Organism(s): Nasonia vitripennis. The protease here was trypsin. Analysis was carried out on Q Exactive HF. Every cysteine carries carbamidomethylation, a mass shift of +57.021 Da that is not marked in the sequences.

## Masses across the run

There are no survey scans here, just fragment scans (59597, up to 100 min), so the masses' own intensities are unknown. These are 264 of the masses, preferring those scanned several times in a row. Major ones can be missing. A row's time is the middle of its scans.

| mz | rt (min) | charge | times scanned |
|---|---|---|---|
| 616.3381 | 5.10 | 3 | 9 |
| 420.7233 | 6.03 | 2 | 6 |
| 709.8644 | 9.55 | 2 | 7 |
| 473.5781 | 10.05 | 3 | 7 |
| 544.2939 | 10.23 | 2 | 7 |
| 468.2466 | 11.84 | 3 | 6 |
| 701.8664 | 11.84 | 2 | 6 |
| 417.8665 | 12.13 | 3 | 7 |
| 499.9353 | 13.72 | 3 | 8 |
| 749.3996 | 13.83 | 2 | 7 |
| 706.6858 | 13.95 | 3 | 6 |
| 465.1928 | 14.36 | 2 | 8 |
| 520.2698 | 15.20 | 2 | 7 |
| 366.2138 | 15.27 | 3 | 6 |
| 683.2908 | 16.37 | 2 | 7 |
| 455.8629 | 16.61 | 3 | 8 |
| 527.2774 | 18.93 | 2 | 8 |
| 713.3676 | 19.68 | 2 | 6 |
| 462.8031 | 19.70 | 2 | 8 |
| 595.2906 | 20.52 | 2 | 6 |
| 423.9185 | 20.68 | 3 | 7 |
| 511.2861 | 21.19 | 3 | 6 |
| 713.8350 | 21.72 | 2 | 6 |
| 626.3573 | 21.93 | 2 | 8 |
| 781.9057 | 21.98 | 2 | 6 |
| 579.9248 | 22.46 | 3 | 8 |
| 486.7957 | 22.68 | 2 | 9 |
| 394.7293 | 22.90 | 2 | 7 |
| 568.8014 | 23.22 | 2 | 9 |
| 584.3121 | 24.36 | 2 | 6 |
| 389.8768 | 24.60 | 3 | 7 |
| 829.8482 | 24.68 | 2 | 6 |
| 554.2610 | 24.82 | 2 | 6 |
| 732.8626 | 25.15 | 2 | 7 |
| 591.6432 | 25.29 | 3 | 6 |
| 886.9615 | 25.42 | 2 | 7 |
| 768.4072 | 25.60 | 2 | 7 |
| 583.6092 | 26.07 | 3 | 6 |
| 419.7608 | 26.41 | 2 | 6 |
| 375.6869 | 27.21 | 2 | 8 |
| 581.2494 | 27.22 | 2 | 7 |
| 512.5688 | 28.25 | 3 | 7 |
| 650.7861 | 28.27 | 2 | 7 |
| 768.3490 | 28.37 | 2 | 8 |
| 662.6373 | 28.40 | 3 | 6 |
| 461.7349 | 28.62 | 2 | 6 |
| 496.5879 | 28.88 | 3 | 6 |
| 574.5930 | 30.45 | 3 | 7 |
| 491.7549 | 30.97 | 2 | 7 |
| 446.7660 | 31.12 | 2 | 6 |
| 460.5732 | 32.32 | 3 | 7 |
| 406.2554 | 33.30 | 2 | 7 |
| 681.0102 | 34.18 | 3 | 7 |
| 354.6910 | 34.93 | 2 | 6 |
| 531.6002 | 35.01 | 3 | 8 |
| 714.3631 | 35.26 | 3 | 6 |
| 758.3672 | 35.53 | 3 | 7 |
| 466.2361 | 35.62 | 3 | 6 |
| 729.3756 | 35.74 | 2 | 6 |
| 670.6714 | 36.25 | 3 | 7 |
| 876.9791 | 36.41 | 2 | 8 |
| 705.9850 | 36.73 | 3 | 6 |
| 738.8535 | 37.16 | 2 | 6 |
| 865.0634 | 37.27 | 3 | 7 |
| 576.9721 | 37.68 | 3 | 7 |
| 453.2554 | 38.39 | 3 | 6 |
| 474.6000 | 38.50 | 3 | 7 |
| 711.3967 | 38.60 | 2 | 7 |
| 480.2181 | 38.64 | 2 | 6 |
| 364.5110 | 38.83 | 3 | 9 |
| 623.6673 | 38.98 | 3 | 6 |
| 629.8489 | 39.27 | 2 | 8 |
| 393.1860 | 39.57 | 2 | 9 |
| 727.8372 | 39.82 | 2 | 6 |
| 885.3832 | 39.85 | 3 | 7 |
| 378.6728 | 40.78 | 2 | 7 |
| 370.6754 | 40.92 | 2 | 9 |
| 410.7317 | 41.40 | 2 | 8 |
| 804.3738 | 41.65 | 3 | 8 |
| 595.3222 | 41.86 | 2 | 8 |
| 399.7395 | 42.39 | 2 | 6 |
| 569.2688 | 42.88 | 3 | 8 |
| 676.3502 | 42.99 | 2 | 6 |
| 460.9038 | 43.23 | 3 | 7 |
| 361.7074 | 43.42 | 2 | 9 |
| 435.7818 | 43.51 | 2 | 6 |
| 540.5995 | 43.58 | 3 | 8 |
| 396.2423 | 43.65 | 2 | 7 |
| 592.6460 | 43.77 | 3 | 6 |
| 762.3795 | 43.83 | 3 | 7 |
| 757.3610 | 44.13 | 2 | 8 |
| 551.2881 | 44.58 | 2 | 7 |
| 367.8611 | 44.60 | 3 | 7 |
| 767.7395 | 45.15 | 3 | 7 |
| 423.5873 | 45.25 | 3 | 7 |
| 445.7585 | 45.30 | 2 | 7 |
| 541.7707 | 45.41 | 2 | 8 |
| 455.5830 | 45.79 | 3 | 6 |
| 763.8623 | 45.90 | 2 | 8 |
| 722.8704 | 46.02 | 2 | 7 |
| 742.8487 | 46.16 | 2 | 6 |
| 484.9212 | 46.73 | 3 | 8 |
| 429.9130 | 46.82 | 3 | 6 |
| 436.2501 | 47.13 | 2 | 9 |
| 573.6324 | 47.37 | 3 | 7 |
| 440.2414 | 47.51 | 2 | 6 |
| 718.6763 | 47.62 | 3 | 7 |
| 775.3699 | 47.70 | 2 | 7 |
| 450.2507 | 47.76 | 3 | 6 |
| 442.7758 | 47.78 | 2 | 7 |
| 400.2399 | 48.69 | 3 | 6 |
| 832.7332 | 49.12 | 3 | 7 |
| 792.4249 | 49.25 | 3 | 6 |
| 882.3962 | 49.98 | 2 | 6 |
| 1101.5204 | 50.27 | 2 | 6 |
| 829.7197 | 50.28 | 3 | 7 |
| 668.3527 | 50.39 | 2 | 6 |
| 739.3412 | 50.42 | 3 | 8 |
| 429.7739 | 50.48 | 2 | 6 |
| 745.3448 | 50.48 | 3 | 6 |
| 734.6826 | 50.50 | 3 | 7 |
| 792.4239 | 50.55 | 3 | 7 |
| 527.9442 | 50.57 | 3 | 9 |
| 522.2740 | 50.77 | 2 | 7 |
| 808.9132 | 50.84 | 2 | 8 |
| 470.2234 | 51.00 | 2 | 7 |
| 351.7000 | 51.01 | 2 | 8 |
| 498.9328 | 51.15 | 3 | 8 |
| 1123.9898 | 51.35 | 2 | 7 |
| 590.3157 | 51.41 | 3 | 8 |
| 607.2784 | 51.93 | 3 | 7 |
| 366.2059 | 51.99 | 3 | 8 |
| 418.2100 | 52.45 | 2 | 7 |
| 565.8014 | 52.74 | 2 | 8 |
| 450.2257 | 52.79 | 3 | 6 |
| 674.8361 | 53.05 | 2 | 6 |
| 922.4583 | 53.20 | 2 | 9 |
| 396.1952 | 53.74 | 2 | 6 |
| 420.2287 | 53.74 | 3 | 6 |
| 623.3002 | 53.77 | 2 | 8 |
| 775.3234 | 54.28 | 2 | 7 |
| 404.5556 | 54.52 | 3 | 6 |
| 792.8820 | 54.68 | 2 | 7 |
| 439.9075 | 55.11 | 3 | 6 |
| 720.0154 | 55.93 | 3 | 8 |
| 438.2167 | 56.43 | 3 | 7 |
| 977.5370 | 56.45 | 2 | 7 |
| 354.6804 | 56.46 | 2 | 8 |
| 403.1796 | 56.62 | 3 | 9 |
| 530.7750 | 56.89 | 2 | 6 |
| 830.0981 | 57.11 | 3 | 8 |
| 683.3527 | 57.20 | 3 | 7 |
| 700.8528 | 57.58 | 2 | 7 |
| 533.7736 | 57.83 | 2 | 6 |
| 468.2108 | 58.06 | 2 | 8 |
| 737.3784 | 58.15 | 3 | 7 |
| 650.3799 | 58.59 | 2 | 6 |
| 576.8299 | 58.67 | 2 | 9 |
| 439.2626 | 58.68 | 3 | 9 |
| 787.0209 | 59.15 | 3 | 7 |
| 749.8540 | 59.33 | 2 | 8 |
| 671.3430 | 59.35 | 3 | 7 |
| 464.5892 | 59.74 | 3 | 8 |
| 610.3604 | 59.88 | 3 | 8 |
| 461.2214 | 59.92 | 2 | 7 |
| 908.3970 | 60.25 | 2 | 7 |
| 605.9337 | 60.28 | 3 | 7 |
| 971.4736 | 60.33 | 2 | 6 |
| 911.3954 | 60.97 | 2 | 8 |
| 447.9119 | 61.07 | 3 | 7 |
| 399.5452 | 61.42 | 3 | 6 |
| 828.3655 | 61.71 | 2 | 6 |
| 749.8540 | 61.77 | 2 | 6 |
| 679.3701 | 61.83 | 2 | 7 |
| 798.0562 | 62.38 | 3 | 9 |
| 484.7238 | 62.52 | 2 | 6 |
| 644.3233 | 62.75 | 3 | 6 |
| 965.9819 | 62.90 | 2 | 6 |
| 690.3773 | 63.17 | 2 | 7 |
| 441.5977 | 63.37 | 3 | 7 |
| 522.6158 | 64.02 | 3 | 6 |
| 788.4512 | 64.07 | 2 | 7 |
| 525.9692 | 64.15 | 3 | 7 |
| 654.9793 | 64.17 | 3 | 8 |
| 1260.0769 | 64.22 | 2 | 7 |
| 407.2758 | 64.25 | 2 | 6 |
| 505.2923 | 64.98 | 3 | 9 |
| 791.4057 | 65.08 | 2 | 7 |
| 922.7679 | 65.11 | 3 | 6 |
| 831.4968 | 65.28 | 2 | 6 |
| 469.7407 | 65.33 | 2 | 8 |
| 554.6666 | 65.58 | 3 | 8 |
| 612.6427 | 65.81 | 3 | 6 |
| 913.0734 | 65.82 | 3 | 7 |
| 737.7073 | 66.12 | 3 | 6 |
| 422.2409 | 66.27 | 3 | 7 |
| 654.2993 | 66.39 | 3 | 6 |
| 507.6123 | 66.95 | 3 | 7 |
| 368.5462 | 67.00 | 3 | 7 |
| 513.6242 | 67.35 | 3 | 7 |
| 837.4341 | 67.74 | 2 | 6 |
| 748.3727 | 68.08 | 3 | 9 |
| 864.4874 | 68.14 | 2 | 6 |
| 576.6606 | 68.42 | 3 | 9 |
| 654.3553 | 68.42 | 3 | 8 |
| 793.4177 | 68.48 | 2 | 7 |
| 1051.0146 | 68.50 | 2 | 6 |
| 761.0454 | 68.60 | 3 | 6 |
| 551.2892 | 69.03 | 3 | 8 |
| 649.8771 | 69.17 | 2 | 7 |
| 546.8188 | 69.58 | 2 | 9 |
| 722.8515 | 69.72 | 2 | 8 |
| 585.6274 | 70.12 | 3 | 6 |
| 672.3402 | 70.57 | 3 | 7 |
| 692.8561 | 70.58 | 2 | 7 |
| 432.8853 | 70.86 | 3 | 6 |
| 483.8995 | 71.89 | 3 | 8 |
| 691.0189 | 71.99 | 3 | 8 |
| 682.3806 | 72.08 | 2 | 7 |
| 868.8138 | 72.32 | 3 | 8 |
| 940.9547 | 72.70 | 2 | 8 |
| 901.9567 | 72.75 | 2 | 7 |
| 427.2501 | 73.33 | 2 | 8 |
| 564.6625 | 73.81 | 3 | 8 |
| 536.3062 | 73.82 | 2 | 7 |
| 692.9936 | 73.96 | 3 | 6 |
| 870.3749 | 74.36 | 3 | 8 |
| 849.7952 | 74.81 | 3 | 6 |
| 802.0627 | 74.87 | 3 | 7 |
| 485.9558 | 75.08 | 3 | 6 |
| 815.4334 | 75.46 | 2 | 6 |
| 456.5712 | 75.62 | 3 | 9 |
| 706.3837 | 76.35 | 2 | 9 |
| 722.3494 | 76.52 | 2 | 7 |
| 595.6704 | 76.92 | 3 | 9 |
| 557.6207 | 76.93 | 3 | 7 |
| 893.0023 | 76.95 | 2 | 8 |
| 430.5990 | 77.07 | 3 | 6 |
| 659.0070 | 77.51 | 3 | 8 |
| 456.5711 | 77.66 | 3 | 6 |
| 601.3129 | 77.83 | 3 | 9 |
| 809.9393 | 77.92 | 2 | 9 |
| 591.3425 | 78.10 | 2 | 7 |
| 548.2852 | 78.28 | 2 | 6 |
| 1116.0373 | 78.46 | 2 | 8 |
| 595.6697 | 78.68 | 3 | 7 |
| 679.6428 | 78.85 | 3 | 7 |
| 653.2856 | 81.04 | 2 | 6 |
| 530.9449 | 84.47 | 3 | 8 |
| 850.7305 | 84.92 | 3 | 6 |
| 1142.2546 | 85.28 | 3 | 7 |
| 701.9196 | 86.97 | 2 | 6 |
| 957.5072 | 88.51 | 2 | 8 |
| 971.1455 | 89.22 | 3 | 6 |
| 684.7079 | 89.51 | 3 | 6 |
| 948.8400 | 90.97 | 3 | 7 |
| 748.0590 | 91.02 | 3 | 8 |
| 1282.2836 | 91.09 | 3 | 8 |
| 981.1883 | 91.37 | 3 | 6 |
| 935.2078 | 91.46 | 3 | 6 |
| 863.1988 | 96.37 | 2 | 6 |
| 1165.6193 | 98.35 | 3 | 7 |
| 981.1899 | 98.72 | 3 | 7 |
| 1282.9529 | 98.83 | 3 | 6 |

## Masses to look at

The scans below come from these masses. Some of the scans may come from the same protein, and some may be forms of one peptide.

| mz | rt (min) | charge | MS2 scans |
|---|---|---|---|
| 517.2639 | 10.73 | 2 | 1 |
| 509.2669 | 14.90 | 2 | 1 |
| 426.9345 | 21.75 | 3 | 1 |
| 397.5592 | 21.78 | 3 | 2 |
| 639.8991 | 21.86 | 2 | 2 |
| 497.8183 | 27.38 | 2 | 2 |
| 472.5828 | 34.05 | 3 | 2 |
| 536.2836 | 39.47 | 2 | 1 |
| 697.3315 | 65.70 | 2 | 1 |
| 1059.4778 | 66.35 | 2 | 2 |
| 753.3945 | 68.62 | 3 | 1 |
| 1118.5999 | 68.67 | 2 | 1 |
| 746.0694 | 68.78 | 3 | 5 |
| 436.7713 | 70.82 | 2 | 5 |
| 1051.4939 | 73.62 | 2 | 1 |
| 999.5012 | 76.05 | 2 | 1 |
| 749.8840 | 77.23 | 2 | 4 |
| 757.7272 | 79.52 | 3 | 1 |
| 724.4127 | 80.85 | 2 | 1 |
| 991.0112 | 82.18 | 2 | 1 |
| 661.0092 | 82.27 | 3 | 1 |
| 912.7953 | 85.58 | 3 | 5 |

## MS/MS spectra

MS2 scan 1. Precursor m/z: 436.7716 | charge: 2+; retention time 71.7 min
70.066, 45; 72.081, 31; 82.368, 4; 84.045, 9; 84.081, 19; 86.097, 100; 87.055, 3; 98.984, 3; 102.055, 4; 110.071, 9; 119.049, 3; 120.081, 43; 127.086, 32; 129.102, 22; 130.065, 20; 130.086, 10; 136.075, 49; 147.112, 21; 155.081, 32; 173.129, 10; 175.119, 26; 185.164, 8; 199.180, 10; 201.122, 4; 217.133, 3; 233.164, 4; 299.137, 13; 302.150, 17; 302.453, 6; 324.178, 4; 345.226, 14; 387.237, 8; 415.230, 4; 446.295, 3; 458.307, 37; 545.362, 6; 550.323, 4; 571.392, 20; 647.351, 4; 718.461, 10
Proposed sequence: GPFLLGIR, 99%
Protein: Cytoplasmic aconitate hydratase (A0A7M7TAC9)
Fragment annotation: 70.066 imm. P | 86.097 imm. L/I | 120.081 imm. F | 127.086 a2 | 155.081 b2 | 175.119 y1 | 302.150 b3 | 345.226 y3 | 387.237 a4 | 415.230 b4 | 458.307 y4 | 571.392 y5 | 718.461 y6

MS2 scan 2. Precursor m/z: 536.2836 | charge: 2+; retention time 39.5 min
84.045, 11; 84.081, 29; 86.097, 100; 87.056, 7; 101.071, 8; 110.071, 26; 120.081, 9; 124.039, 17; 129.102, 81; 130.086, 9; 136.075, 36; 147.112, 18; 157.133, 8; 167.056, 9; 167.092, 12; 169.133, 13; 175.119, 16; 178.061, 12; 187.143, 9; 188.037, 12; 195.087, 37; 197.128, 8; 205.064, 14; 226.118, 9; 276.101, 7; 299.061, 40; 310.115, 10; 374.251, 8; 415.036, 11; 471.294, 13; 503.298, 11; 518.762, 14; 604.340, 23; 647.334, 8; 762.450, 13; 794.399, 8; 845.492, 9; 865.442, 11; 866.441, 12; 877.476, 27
Proposed sequence: GHDFEVIVR, 90%
Protein: Cytoplasmic aconitate hydratase (A0A7M7TAC9)
Fragment annotation: 84.045 imm. E-H2O | 86.097 imm. L/I | 110.071 imm. H | 120.081 imm. F | 167.092 a2 | 175.119 y1 | 195.087 b2 | 310.115 b3 | 762.450 y6 | 877.476 y7
Probable second peptide in the scan: GM[+15.9949]AFTIEER, 2+, precursor 535.25. Ions: 205.064 b2 | 276.101 b3 | 647.334 y5 | 794.399 y6 | 865.442 y7

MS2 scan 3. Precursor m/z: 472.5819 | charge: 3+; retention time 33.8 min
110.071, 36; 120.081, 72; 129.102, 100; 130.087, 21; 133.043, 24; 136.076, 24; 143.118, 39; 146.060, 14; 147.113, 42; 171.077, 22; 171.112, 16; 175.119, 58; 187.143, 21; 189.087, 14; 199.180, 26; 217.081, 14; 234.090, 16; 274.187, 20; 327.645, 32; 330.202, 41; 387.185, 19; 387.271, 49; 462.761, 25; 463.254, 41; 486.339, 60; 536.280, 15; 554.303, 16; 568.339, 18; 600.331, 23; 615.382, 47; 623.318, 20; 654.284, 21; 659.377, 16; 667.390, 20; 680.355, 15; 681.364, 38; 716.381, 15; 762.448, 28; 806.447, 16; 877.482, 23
Relative to scan 2, the neutral mass is about 344.17 Da heavier. Shared peaks include scan 2's y1, y6 and y7. Moved by the same mass: scan 2's b3 to 654.284 (b6 here).
Proposed sequence: TDKGHDFEVIVR, 99%
Protein: Cytoplasmic aconitate hydratase (A0A7M7TAC9)
Fragment annotation: 110.071 imm. H | 120.081 imm. F | 175.119 y1 | 189.087 a2 | 217.081 b2 | 274.187 y2 | 327.645 b6²⁺ | 387.271 y3 | 486.339 y4 | 536.280 y9²⁺ | 600.331 y10²⁺ | 615.382 y5 | 654.284 b6 | 762.448 y6 | 877.482 y7

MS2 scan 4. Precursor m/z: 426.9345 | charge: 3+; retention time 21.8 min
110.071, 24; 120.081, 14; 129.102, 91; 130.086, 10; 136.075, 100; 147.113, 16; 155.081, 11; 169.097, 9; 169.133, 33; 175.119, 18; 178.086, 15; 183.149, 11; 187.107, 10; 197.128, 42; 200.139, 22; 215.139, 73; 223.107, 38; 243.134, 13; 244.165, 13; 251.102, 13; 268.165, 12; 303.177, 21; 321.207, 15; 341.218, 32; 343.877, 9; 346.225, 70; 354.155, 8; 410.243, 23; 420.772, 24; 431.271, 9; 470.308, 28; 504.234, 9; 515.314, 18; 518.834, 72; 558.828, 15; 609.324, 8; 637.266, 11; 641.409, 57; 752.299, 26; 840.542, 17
Proposed sequence: ELPVAKPIKGAR, 99%
Protein: Cytoplasmic aconitate hydratase (A0A7M7TAC9)
Fragment annotation: 175.119 y1 | 215.139 a2 | 243.134 b2 | 268.165 int. PVA | 303.177 y3 | 321.207 y6²⁺ | 346.225 y10³⁺ | 420.772 y8²⁺ | 431.271 y4 | 470.308 y9²⁺ | 518.834 y10²⁺ | 641.409 y6 | 840.542 y8

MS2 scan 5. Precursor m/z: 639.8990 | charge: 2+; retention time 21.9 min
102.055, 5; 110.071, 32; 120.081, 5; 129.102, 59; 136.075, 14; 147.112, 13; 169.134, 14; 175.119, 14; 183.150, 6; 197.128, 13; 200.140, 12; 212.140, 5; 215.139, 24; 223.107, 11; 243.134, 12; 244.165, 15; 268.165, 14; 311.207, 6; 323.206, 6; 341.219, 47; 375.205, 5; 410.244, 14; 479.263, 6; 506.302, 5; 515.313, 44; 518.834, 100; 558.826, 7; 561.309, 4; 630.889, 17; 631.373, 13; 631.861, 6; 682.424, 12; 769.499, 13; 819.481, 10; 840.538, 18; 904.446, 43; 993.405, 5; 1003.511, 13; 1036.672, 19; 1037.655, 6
The same neutral mass as scan 4, at another charge and at about the same time. Recurring here: that scan's b2, y1, y8 and y10²⁺.
Proposed sequence: ELPVAKPIKGAR, 90%
Protein: Cytoplasmic aconitate hydratase (A0A7M7TAC9)
Fragment annotation: 102.055 a1 | 175.119 y1 | 215.139 a2 | 243.134 b2 | 268.165 int. PVA | 518.834 y10²⁺ | 630.889 prec-H2O²⁺ | 769.499 y7 | 840.538 y8 | 1036.672 y10

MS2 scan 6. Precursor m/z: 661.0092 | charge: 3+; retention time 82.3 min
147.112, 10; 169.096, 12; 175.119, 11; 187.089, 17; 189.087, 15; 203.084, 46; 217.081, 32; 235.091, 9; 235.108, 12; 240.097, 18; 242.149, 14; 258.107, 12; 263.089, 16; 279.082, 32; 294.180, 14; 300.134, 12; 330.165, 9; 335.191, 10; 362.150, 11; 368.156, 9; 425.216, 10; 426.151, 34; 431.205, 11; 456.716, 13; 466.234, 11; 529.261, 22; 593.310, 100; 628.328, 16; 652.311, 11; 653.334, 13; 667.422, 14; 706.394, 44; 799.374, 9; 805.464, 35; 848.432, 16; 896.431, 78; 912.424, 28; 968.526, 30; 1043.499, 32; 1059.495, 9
Proposed sequence: SEIQAVEQQYVIPAMFK, 99%
Protein: Cytoplasmic aconitate hydratase (A0A7M7TAC9)
Fragment annotation: 147.112 y1 | 189.087 a2 | 217.081 b2 | 294.180 y2 | 300.134 int. PAM | 330.165 b3 | 425.216 y3 | 529.261 b5 | 593.310 y5 | 628.328 b6 | 706.394 y6 | 805.464 y7 | 968.526 y8
Probable second peptide in the scan: MM[+15.9949]FPFWMSTK, 2+, precursor 661.29. Ions: 279.082 b2 | 335.191 y3 | 426.151 b3 | 466.234 y4 | 652.311 y5 | 799.374 y6 | 896.431 y7 | 1043.499 y8

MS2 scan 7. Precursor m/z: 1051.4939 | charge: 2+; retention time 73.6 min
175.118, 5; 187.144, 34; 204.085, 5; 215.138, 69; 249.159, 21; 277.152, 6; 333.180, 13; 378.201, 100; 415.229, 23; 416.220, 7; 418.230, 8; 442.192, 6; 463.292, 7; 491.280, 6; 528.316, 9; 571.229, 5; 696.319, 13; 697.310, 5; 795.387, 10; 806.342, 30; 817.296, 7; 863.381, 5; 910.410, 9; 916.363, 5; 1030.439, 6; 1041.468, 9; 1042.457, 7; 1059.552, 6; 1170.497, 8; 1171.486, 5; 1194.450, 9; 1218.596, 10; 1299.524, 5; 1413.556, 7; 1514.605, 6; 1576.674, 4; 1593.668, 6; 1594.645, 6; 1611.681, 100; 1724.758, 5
Proposed sequence: TIYIPTNEEMDVYDAAEK, 90%
Protein: Cytoplasmic aconitate hydratase (A0A7M7TAC9)
Fragment annotation: 187.144 a2 | 215.138 b2 | 249.159 int. IY-CO | 277.152 int. IY | 378.201 b3 | 418.230 y4 | 442.192 int. PTNE | 463.292 a4 | 491.280 b4 | 696.319 y6 | 795.387 y7 | 806.342 y14²⁺ | 910.410 y8 | 1041.468 y9 | 1170.497 y10 | 1299.524 y11 | 1514.605 y13 | 1593.668 y14-H2O | 1594.645 y14-NH3 | 1611.681 y14 | 1724.758 y15

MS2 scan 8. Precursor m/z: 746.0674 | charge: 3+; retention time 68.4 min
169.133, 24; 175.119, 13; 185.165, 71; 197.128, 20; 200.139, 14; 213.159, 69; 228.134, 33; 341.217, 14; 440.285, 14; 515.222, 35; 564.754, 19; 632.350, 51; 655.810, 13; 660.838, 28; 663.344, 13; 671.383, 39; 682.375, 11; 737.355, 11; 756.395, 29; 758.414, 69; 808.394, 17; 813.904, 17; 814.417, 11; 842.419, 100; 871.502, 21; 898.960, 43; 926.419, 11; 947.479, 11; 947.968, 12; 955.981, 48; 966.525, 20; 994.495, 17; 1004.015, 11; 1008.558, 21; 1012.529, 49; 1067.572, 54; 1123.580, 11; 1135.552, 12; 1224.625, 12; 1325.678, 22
Proposed sequence: VLLNLGDSVTTDHISPAGSIAR, 99%
Protein: Cytoplasmic aconitate hydratase (A0A7M7TAC9)
Fragment annotation: 175.119 y1 | 185.165 a2 | 200.139 int. LN-CO | 213.159 b2 | 228.134 int. LN | 341.217 int. LLN | 440.285 b4 | 663.344 y13²⁺ | 671.383 y7 | 756.395 y15²⁺ | 758.414 y8 | 813.904 y16²⁺ | 842.419 y17²⁺ | 871.502 y9 | 898.960 y18²⁺ | 955.981 y19²⁺ | 1004.015 y20-NH3²⁺ | 1008.558 y10 | 1012.529 y20²⁺ | 1123.580 y11 | 1224.625 y12 | 1325.678 y13

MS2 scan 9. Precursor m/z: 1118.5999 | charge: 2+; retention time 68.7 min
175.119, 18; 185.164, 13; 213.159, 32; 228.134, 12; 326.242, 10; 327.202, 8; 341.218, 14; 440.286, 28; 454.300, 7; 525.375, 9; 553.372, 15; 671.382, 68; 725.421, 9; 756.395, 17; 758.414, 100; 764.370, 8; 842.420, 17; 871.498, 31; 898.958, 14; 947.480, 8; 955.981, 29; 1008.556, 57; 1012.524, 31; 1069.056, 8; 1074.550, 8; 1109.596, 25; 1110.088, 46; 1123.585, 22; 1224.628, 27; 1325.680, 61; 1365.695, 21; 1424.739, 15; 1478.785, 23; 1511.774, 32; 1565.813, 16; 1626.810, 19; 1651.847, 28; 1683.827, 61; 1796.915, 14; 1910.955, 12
Same neutral mass as scan 8, in a different charge state and at about the same time. Recurring here: that scan's y11, y12, y13, y15²⁺, y17²⁺, y18²⁺, y19²⁺ and y20²⁺.
Proposed sequence: VLLNLGDSVTTDHISPAGSIAR, 99%
Protein: Cytoplasmic aconitate hydratase (A0A7M7TAC9)
Fragment annotation: 175.119 y1 | 185.164 a2 | 213.159 b2 | 228.134 int. LN | 326.242 b3 | 341.218 int. LLN | 440.286 b4 | 454.300 int. LLNL | 525.375 a5 | 553.372 b5 | 671.382 y7 | 725.421 b7 | 756.395 y15²⁺ | 758.414 y8 | 842.420 y17²⁺ | 871.498 y9 | 898.958 y18²⁺ | 955.981 y19²⁺ | 1008.556 y10 | 1012.524 y20²⁺ | 1069.056 y21²⁺ | 1109.596 prec-H2O²⁺ | 1110.088 prec-NH3²⁺ | 1123.585 y11 | 1224.628 y12 | 1325.680 y13 | 1365.695 b13 | 1424.739 y14 | 1478.785 b14 | 1511.774 y15 | 1565.813 b15 | 1626.810 y16 | 1683.827 y17 | 1796.915 y18 | 1910.955 y19

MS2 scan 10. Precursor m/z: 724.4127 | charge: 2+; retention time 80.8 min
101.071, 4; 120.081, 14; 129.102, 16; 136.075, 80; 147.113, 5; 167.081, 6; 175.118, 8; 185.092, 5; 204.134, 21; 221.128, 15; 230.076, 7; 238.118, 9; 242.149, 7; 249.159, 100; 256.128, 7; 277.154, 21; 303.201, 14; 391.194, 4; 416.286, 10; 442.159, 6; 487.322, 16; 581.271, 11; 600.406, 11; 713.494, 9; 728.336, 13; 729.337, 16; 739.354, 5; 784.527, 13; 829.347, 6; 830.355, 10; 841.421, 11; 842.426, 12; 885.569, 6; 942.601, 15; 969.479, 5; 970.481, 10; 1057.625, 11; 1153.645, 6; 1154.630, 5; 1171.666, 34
Proposed sequence: YINDGTALIALVGK, 99%
Protein: Cytoplasmic aconitate hydratase (A0A7M7TAC9)
Fragment annotation: 129.102 y1-H2O | 136.075 imm. Y | 147.113 y1 | 204.134 y2 | 230.076 int. ND | 249.159 a2 | 277.154 b2 | 303.201 y3 | 391.194 b3 | 416.286 y4 | 487.322 y5 | 600.406 y6 | 713.494 y7 | 784.527 y8 | 885.569 y9 | 942.601 y10 | 1057.625 y11 | 1153.645 y12-H2O | 1154.630 y12-NH3 | 1171.666 y12

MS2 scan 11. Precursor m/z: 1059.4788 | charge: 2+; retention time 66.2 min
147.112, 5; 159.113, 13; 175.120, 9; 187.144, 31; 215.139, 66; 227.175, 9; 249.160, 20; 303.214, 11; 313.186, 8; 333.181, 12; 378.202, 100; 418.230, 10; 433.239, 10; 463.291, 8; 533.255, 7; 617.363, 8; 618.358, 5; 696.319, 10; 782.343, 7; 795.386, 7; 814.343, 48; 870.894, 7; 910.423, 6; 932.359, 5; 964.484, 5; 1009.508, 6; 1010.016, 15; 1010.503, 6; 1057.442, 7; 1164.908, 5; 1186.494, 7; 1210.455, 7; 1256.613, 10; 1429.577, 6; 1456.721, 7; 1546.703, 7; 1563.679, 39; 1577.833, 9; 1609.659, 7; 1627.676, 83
Relative to scan 7, this peptide measures about 15.97 Da heavier. Recurring here: scan 7's b2, b3, y4, y6, y7 and y8. Shifted by that mass, divided by the ion's charge: that scan's y9 to 1057.442, y10 to 1186.494, y14 to 1627.676, y14²⁺ to 814.343.
Proposed sequence: TIYIPTNEEM[+15.9949]DVYDAAEK, 99%
Protein: Cytoplasmic aconitate hydratase (A0A7M7TAC9)
Fragment annotation: 147.112 y1 | 187.144 a2 | 215.139 b2 | 378.202 b3 | 418.230 y4 | 533.255 y5 | 696.319 y6 | 782.343 y14-CH4SO²⁺ | 795.386 y7 | 814.343 y14²⁺ | 910.423 y8 | 1057.442 y9 | 1186.494 y10 | 1429.577 y12 | 1563.679 y14-CH4SO | 1609.659 y14-H2O | 1627.676 y14

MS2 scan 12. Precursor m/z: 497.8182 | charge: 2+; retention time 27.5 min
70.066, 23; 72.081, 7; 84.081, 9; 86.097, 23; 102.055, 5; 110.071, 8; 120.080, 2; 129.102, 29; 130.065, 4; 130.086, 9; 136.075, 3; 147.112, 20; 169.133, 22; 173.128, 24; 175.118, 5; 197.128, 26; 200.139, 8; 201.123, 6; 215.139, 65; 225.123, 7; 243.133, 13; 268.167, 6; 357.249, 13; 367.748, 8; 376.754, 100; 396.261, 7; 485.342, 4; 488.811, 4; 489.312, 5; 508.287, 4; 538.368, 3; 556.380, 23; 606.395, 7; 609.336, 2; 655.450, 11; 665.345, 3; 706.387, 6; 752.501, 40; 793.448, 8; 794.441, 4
Compared with scan 4, this peptide measures about 284.16 Da lighter. Recurring here: scan 4's b2. Shifted by that mass, divided by the ion's charge: scan 4's y4 to 147.112 (y1 here), y6 to 357.249 (y3 here), y8 to 556.380 (y5 here), y10²⁺ to 376.754 (y7²⁺ here).
Proposed sequence: ELPVAKPIK, 99%
Protein: Cytoplasmic aconitate hydratase (A0A7M7TAC9)
Fragment annotation: 70.066 imm. P | 72.081 imm. V | 84.081 imm. K-NH3 | 86.097 imm. L/I | 102.055 a1 | 129.102 y1-H2O | 130.086 y1-NH3 | 147.112 y1 | 169.133 int. PV-CO | 197.128 int. PV | 200.139 int. AK | 215.139 a2 | 225.123 b2-H2O | 243.133 b2 | 268.167 int. PVA | 357.249 y3 | 376.754 y7²⁺ | 396.261 int. PVAK | 485.342 y4 | 488.811 prec-H2O²⁺ | 489.312 prec-H2O²⁺ iso1 | 556.380 y5 | 606.395 int. PVAKPI | 655.450 y6 | 752.501 y7

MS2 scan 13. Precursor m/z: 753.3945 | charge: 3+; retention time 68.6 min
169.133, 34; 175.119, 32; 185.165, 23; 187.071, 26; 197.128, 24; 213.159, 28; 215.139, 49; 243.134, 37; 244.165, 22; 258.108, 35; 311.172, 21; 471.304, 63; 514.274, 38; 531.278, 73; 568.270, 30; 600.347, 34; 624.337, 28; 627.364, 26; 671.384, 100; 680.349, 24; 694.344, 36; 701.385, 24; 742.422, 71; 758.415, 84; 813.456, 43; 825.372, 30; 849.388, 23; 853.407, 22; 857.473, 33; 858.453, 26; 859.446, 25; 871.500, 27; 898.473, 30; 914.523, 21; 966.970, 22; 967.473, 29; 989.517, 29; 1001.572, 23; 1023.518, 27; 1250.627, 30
Proposed sequence: VLLNLGDSVTTDHISPAGSIAR with a sodium ion in place of a proton (+21.982 Da) (unlocalised), 40%
Protein: Cytoplasmic aconitate hydratase (A0A7M7TAC9), if the peptide is right
Fragment annotation: 175.119 y1 | 185.165 a2 | 213.159 b2 | 671.384 y7 | 694.344 b13²⁺ | 758.415 y8 | 853.407 y17²⁺ | 871.500 y9 | 966.970 y19²⁺ | 967.473 y19²⁺ iso1 | 1023.518 y20²⁺ | 1250.627 b12

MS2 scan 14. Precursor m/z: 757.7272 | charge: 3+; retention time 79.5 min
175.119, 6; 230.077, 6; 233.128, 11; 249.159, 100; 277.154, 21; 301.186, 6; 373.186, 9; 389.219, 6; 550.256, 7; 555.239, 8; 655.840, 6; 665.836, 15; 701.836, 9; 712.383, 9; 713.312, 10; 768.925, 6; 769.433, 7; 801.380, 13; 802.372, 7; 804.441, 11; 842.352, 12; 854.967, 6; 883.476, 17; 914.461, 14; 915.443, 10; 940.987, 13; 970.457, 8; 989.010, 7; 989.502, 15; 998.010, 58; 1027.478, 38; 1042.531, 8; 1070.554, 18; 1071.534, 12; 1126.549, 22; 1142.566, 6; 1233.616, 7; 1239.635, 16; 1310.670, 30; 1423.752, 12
Compared with scan 10, this peptide measures about 823.35 Da heavier. Recurring here: that scan's b2. Shifted by that mass: scan 10's y1 to 970.457 (y9 here), y2 to 1027.478 (y10 here), y3 to 1126.549 (y11 here), y4 to 1239.635 (y12 here), y5 to 1310.670 (y13 here).
Proposed sequence: YINDGTALIALVGKEYGSGSSR, 99%
Protein: Cytoplasmic aconitate hydratase (A0A7M7TAC9)
Fragment annotation: 175.119 y1 | 230.077 int. ND | 249.159 a2 | 277.154 b2 | 373.186 b3-H2O | 550.256 y6 | 655.840 y13²⁺ | 712.383 y14²⁺ | 713.312 y7 | 768.925 y15²⁺ | 769.433 y15²⁺ iso1 | 804.441 y16²⁺ | 854.967 y17²⁺ | 883.476 y18²⁺ | 940.987 y19²⁺ | 970.457 y9 | 989.010 y20-H2O²⁺ | 989.502 y20-NH3²⁺ | 998.010 y20²⁺ | 1027.478 y10 | 1126.549 y11 | 1239.635 y12 | 1310.670 y13 | 1423.752 y14

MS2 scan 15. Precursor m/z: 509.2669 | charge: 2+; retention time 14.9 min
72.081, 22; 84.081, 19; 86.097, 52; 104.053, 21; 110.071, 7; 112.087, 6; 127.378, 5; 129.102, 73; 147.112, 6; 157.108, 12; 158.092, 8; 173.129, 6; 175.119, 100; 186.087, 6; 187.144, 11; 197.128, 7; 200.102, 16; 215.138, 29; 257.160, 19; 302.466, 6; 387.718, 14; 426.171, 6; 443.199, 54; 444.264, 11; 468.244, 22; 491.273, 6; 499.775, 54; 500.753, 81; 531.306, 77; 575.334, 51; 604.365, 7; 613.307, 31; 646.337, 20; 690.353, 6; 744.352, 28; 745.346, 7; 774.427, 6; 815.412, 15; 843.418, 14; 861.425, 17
Proposed sequence: RGNDAVMVR, 99%
Protein: Cytoplasmic aconitate hydratase (A0A7M7TAC9)
Fragment annotation: 72.081 imm. V | 104.053 imm. M | 112.087 imm. R-NH3 | 157.108 y1-H2O | 158.092 y1-NH3 | 175.119 y1 | 257.160 y2-NH3 | 426.171 b4-NH3 | 443.199 b4 | 500.753 prec-NH3²⁺ | 575.334 y5 | 613.307 b6 | 690.353 y6 | 744.352 b7 | 843.418 b8 | 861.425 y8

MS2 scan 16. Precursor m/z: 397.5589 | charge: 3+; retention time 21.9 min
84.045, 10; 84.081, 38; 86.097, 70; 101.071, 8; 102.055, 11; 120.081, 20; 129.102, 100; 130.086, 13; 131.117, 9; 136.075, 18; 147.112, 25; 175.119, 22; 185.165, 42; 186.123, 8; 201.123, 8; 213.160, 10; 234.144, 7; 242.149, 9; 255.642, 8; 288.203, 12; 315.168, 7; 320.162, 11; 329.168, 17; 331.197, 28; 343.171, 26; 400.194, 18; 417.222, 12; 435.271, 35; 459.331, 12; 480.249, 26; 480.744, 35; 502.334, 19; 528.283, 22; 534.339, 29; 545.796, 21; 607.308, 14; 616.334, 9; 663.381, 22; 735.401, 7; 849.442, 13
Proposed sequence: RADGKEVFLR, 99%
Protein: Cytoplasmic aconitate hydratase (A0A7M7TAC9)
Fragment annotation: 84.045 imm. E-H2O | 84.081 imm. K-NH3 | 86.097 imm. L/I | 102.055 imm. E | 120.081 imm. F | 175.119 y1 | 255.642 b5-H2O²⁺ | 288.203 y2 | 315.168 int. GKE | 320.162 b6-H2O²⁺ | 329.168 b6²⁺ | 343.171 b3 | 400.194 b4 | 435.271 y3 | 528.283 b5 | 534.339 y4 | 663.381 y5
Probable second peptide in the scan: VLQNKFEPSK, 3+, precursor 397.22. Ions: 147.112 y1 | 213.160 b2 | 234.144 y2 | 331.197 y3 | 607.308 y5 | 735.401 y6 | 849.442 y7

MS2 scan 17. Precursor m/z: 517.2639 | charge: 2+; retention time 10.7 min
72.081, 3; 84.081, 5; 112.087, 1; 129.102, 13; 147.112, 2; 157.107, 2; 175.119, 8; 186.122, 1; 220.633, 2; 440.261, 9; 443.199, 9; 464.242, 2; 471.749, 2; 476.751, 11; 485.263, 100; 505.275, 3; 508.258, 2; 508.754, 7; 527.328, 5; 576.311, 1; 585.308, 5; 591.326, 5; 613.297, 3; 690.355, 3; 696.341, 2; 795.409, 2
Relative to scan 15, the neutral mass is about 15.99 Da heavier. Recurring here: scan 15's b4, b6 and y1. Moved by the same mass: scan 15's y5 to 591.326.
Proposed sequence: RGNDAVM[+15.9949]VR, 90%
Protein: Cytoplasmic aconitate hydratase (A0A7M7TAC9)
Fragment annotation: 72.081 imm. V | 112.087 imm. R-NH3 | 157.107 y1-H2O | 175.119 y1 | 443.199 b4 | 485.263 prec-CH4SO²⁺ | 508.258 prec-H2O²⁺ | 508.754 prec-NH3²⁺ | 527.328 y5-CH4SO | 585.308 a6 | 591.326 y5 | 613.297 b6 | 696.341 b7-CH4SO | 795.409 b8-CH4SO

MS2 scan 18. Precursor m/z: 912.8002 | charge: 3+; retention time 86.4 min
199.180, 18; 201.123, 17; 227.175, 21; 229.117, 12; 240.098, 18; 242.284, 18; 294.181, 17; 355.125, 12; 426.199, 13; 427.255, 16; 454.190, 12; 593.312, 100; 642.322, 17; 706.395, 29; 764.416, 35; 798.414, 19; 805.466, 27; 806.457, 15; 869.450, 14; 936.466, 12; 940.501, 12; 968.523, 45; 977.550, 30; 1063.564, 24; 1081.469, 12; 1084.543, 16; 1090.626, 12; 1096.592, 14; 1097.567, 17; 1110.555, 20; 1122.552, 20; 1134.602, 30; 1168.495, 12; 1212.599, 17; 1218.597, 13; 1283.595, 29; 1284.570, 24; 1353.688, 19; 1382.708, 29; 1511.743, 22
Proposed sequence: DIWPSRSEIQAVEQQYVIPAMFK via the M+1 peak, 99%
Protein: Cytoplasmic aconitate hydratase (A0A7M7TAC9)
Fragment annotation: 201.123 a2 | 229.117 b2 | 294.181 y2 | 593.312 y5 | 642.322 b11²⁺ | 706.395 y6 | 805.466 y7 | 968.523 y8 | 1084.543 b9 | 1096.592 y9 | 1212.599 b10 | 1353.688 y11 | 1382.708 b12 | 1511.743 b13

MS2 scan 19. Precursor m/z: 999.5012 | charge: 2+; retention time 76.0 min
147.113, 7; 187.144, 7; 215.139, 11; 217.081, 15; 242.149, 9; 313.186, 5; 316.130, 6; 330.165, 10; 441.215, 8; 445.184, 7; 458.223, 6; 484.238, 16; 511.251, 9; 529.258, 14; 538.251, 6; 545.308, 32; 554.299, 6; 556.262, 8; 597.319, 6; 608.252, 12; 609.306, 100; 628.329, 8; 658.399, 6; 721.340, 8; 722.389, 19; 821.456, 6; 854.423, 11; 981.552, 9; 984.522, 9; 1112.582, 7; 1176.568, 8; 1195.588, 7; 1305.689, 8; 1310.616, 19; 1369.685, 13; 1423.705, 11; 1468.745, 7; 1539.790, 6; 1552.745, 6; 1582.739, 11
Proposed sequence: SEIQAVEQQYVIPAM[+15.9949]FK via the M+1 peak, 99%
Protein: Cytoplasmic aconitate hydratase (A0A7M7TAC9)
Fragment annotation: 147.113 y1 | 217.081 b2 | 242.149 int. IQ | 313.186 int. IQA | 316.130 int. PAM[+15.9949] | 330.165 b3 | 441.215 y3 | 458.223 b4 | 511.251 b5-H2O | 529.258 b5 | 545.308 y5-CH4SO | 609.306 y5 | 628.329 b6 | 722.389 y6 | 821.456 y7 | 984.522 y8 | 1112.582 y9 | 1305.689 y11-CH4SO | 1369.685 y11 | 1468.745 y12 | 1539.790 y13

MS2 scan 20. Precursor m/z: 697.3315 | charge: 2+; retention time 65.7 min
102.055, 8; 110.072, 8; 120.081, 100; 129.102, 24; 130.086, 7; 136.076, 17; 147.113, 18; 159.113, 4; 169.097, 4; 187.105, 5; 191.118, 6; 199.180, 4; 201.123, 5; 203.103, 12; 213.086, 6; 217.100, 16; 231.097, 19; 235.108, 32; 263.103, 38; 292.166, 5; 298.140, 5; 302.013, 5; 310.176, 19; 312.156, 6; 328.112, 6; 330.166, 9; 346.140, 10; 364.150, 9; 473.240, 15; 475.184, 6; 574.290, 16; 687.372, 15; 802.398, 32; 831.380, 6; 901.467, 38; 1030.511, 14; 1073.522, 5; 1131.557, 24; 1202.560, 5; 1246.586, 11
Proposed sequence: FDTEVDLTYYK, 99%
Protein: Cytoplasmic aconitate hydratase (A0A7M7TAC9)
Fragment annotation: 102.055 imm. E | 120.081 imm. F | 129.102 y1-H2O | 130.086 y1-NH3 | 136.076 imm. Y | 147.113 y1 | 203.103 int. TE-CO | 213.086 int. TE-H2O | 231.097 int. TE | 235.108 a2 | 263.103 b2 | 292.166 y2-H2O | 310.176 y2 | 312.156 int. TEV-H2O | 330.166 int. TEV | 346.140 b3-H2O | 364.150 b3 | 473.240 y3 | 475.184 b4-H2O | 574.290 y4 | 687.372 y5 | 802.398 y6 | 901.467 y7 | 1030.511 y8 | 1131.557 y9 | 1246.586 y10

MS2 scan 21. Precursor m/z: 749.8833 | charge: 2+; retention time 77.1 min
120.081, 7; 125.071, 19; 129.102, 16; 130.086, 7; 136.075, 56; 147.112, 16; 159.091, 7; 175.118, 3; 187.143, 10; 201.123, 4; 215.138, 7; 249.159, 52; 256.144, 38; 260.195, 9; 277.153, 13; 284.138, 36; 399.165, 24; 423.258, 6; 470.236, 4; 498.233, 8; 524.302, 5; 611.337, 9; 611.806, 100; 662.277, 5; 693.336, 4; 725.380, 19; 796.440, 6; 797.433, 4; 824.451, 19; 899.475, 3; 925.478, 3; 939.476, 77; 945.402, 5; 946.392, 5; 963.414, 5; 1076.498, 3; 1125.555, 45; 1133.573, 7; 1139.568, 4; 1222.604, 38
Proposed sequence: LYPWDVNSTYIK, 99%
Protein: Cytoplasmic aconitate hydratase (A0A7M7TAC9)
Fragment annotation: 129.102 y1-H2O | 130.086 y1-NH3 | 136.075 imm. Y | 147.112 y1 | 159.091 imm. W | 249.159 a2 | 256.144 int. PW-CO | 260.195 y2 | 277.153 b2 | 284.138 int. PW | 399.165 int. PWD | 423.258 y3 | 470.236 y8²⁺ | 498.233 int. PWDV | 524.302 y4 | 611.337 y5 | 611.806 y10²⁺ | 693.336 y11²⁺ | 725.380 y6 | 824.451 y7 | 939.476 y8 | 1076.498 b9 | 1125.555 y9 | 1222.604 y10

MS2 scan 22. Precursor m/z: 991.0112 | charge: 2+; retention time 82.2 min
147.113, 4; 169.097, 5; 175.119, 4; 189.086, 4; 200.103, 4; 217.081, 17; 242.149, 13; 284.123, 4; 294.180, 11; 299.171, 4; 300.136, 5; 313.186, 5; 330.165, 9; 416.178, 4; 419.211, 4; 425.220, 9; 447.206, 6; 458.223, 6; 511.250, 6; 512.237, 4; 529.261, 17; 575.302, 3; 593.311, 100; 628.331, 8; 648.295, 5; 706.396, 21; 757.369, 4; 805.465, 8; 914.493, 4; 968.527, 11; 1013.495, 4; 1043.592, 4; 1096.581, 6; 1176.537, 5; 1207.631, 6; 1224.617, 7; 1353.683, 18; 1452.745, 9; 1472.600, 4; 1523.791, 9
The same neutral mass as scan 6, at another charge and at about the same time. Recurring here: scan 6's b6, y1, y2, y3, y5, y6, y7 and y8.
Proposed sequence: SEIQAVEQQYVIPAMFK, 99%
Protein: Cytoplasmic aconitate hydratase (A0A7M7TAC9)
Fragment annotation: 147.113 y1 | 169.097 int. PA | 189.086 a2 | 200.103 int. QA | 217.081 b2 | 242.149 int. IQ | 294.180 y2 | 299.171 int. QAV | 300.136 int. PAM | 313.186 int. IQA | 330.165 b3 | 425.220 y3 | 447.206 int. PAMF | 458.223 b4 | 511.250 b5-H2O | 512.237 b5-NH3 | 529.261 b5 | 593.311 y5 | 628.331 b6 | 706.396 y6 | 757.369 b7 | 805.465 y7 | 968.527 y8 | 1013.495 b9 | 1096.581 y9 | 1353.683 y11 | 1452.745 y12 | 1523.791 y13

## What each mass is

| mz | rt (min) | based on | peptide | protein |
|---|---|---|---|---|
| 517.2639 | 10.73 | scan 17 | RGNDAVM[+15.9949]VR | Cytoplasmic aconitate hydratase (A0A7M7TAC9) |
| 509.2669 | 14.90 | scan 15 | RGNDAVMVR | Cytoplasmic aconitate hydratase (A0A7M7TAC9) |
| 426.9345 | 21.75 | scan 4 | ELPVAKPIKGAR | Cytoplasmic aconitate hydratase (A0A7M7TAC9) |
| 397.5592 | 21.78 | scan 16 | RADGKEVFLR | Cytoplasmic aconitate hydratase (A0A7M7TAC9) |
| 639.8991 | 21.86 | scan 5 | ELPVAKPIKGAR | Cytoplasmic aconitate hydratase (A0A7M7TAC9) |
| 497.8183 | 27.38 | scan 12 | ELPVAKPIK | Cytoplasmic aconitate hydratase (A0A7M7TAC9) |
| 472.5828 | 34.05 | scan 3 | TDKGHDFEVIVR | Cytoplasmic aconitate hydratase (A0A7M7TAC9) |
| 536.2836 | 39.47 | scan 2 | GHDFEVIVR | Cytoplasmic aconitate hydratase (A0A7M7TAC9) |
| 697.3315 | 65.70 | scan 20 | FDTEVDLTYYK | Cytoplasmic aconitate hydratase (A0A7M7TAC9) |
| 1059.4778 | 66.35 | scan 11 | TIYIPTNEEM[+15.9949]DVYDAAEK | Cytoplasmic aconitate hydratase (A0A7M7TAC9) |
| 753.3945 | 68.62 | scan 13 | VLLNLGDSVTTDHISPAGSIAR, carrying a sodium ion in place of a proton (+21.982 Da) at an undetermined site (only a guess) | Cytoplasmic aconitate hydratase (A0A7M7TAC9), if the peptide is right |
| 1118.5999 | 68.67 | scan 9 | VLLNLGDSVTTDHISPAGSIAR | Cytoplasmic aconitate hydratase (A0A7M7TAC9) |
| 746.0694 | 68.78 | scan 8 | VLLNLGDSVTTDHISPAGSIAR | Cytoplasmic aconitate hydratase (A0A7M7TAC9) |
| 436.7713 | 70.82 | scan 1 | GPFLLGIR | Cytoplasmic aconitate hydratase (A0A7M7TAC9) |
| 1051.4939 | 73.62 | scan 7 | TIYIPTNEEMDVYDAAEK | Cytoplasmic aconitate hydratase (A0A7M7TAC9) |
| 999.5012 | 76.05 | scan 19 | SEIQAVEQQYVIPAM[+15.9949]FK via the M+1 peak | Cytoplasmic aconitate hydratase (A0A7M7TAC9) |
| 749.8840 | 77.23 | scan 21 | LYPWDVNSTYIK | Cytoplasmic aconitate hydratase (A0A7M7TAC9) |
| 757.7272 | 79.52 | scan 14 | YINDGTALIALVGKEYGSGSSR | Cytoplasmic aconitate hydratase (A0A7M7TAC9) |
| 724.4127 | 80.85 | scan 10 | YINDGTALIALVGK | Cytoplasmic aconitate hydratase (A0A7M7TAC9) |
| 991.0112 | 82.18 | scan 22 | SEIQAVEQQYVIPAMFK | Cytoplasmic aconitate hydratase (A0A7M7TAC9) |
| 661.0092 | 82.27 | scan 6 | SEIQAVEQQYVIPAMFK | Cytoplasmic aconitate hydratase (A0A7M7TAC9) |
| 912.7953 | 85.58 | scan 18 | DIWPSRSEIQAVEQQYVIPAMFK via the M+1 peak | Cytoplasmic aconitate hydratase (A0A7M7TAC9) |

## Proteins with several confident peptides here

- Scans 1, 2, 3, 4, 5, 6, 7, 8, 9, 10, 11, 12, 14, 15, 16, 17, 18, 19, 20, 21 and 22: 15 peptides of Cytoplasmic aconitate hydratase (A0A7M7TAC9). These scans cover residues 581-613, 636-647, 658-691, 716-724, 744-783, 789-796 and 856-878 of its 891 residues. Scan 13 may belong here too.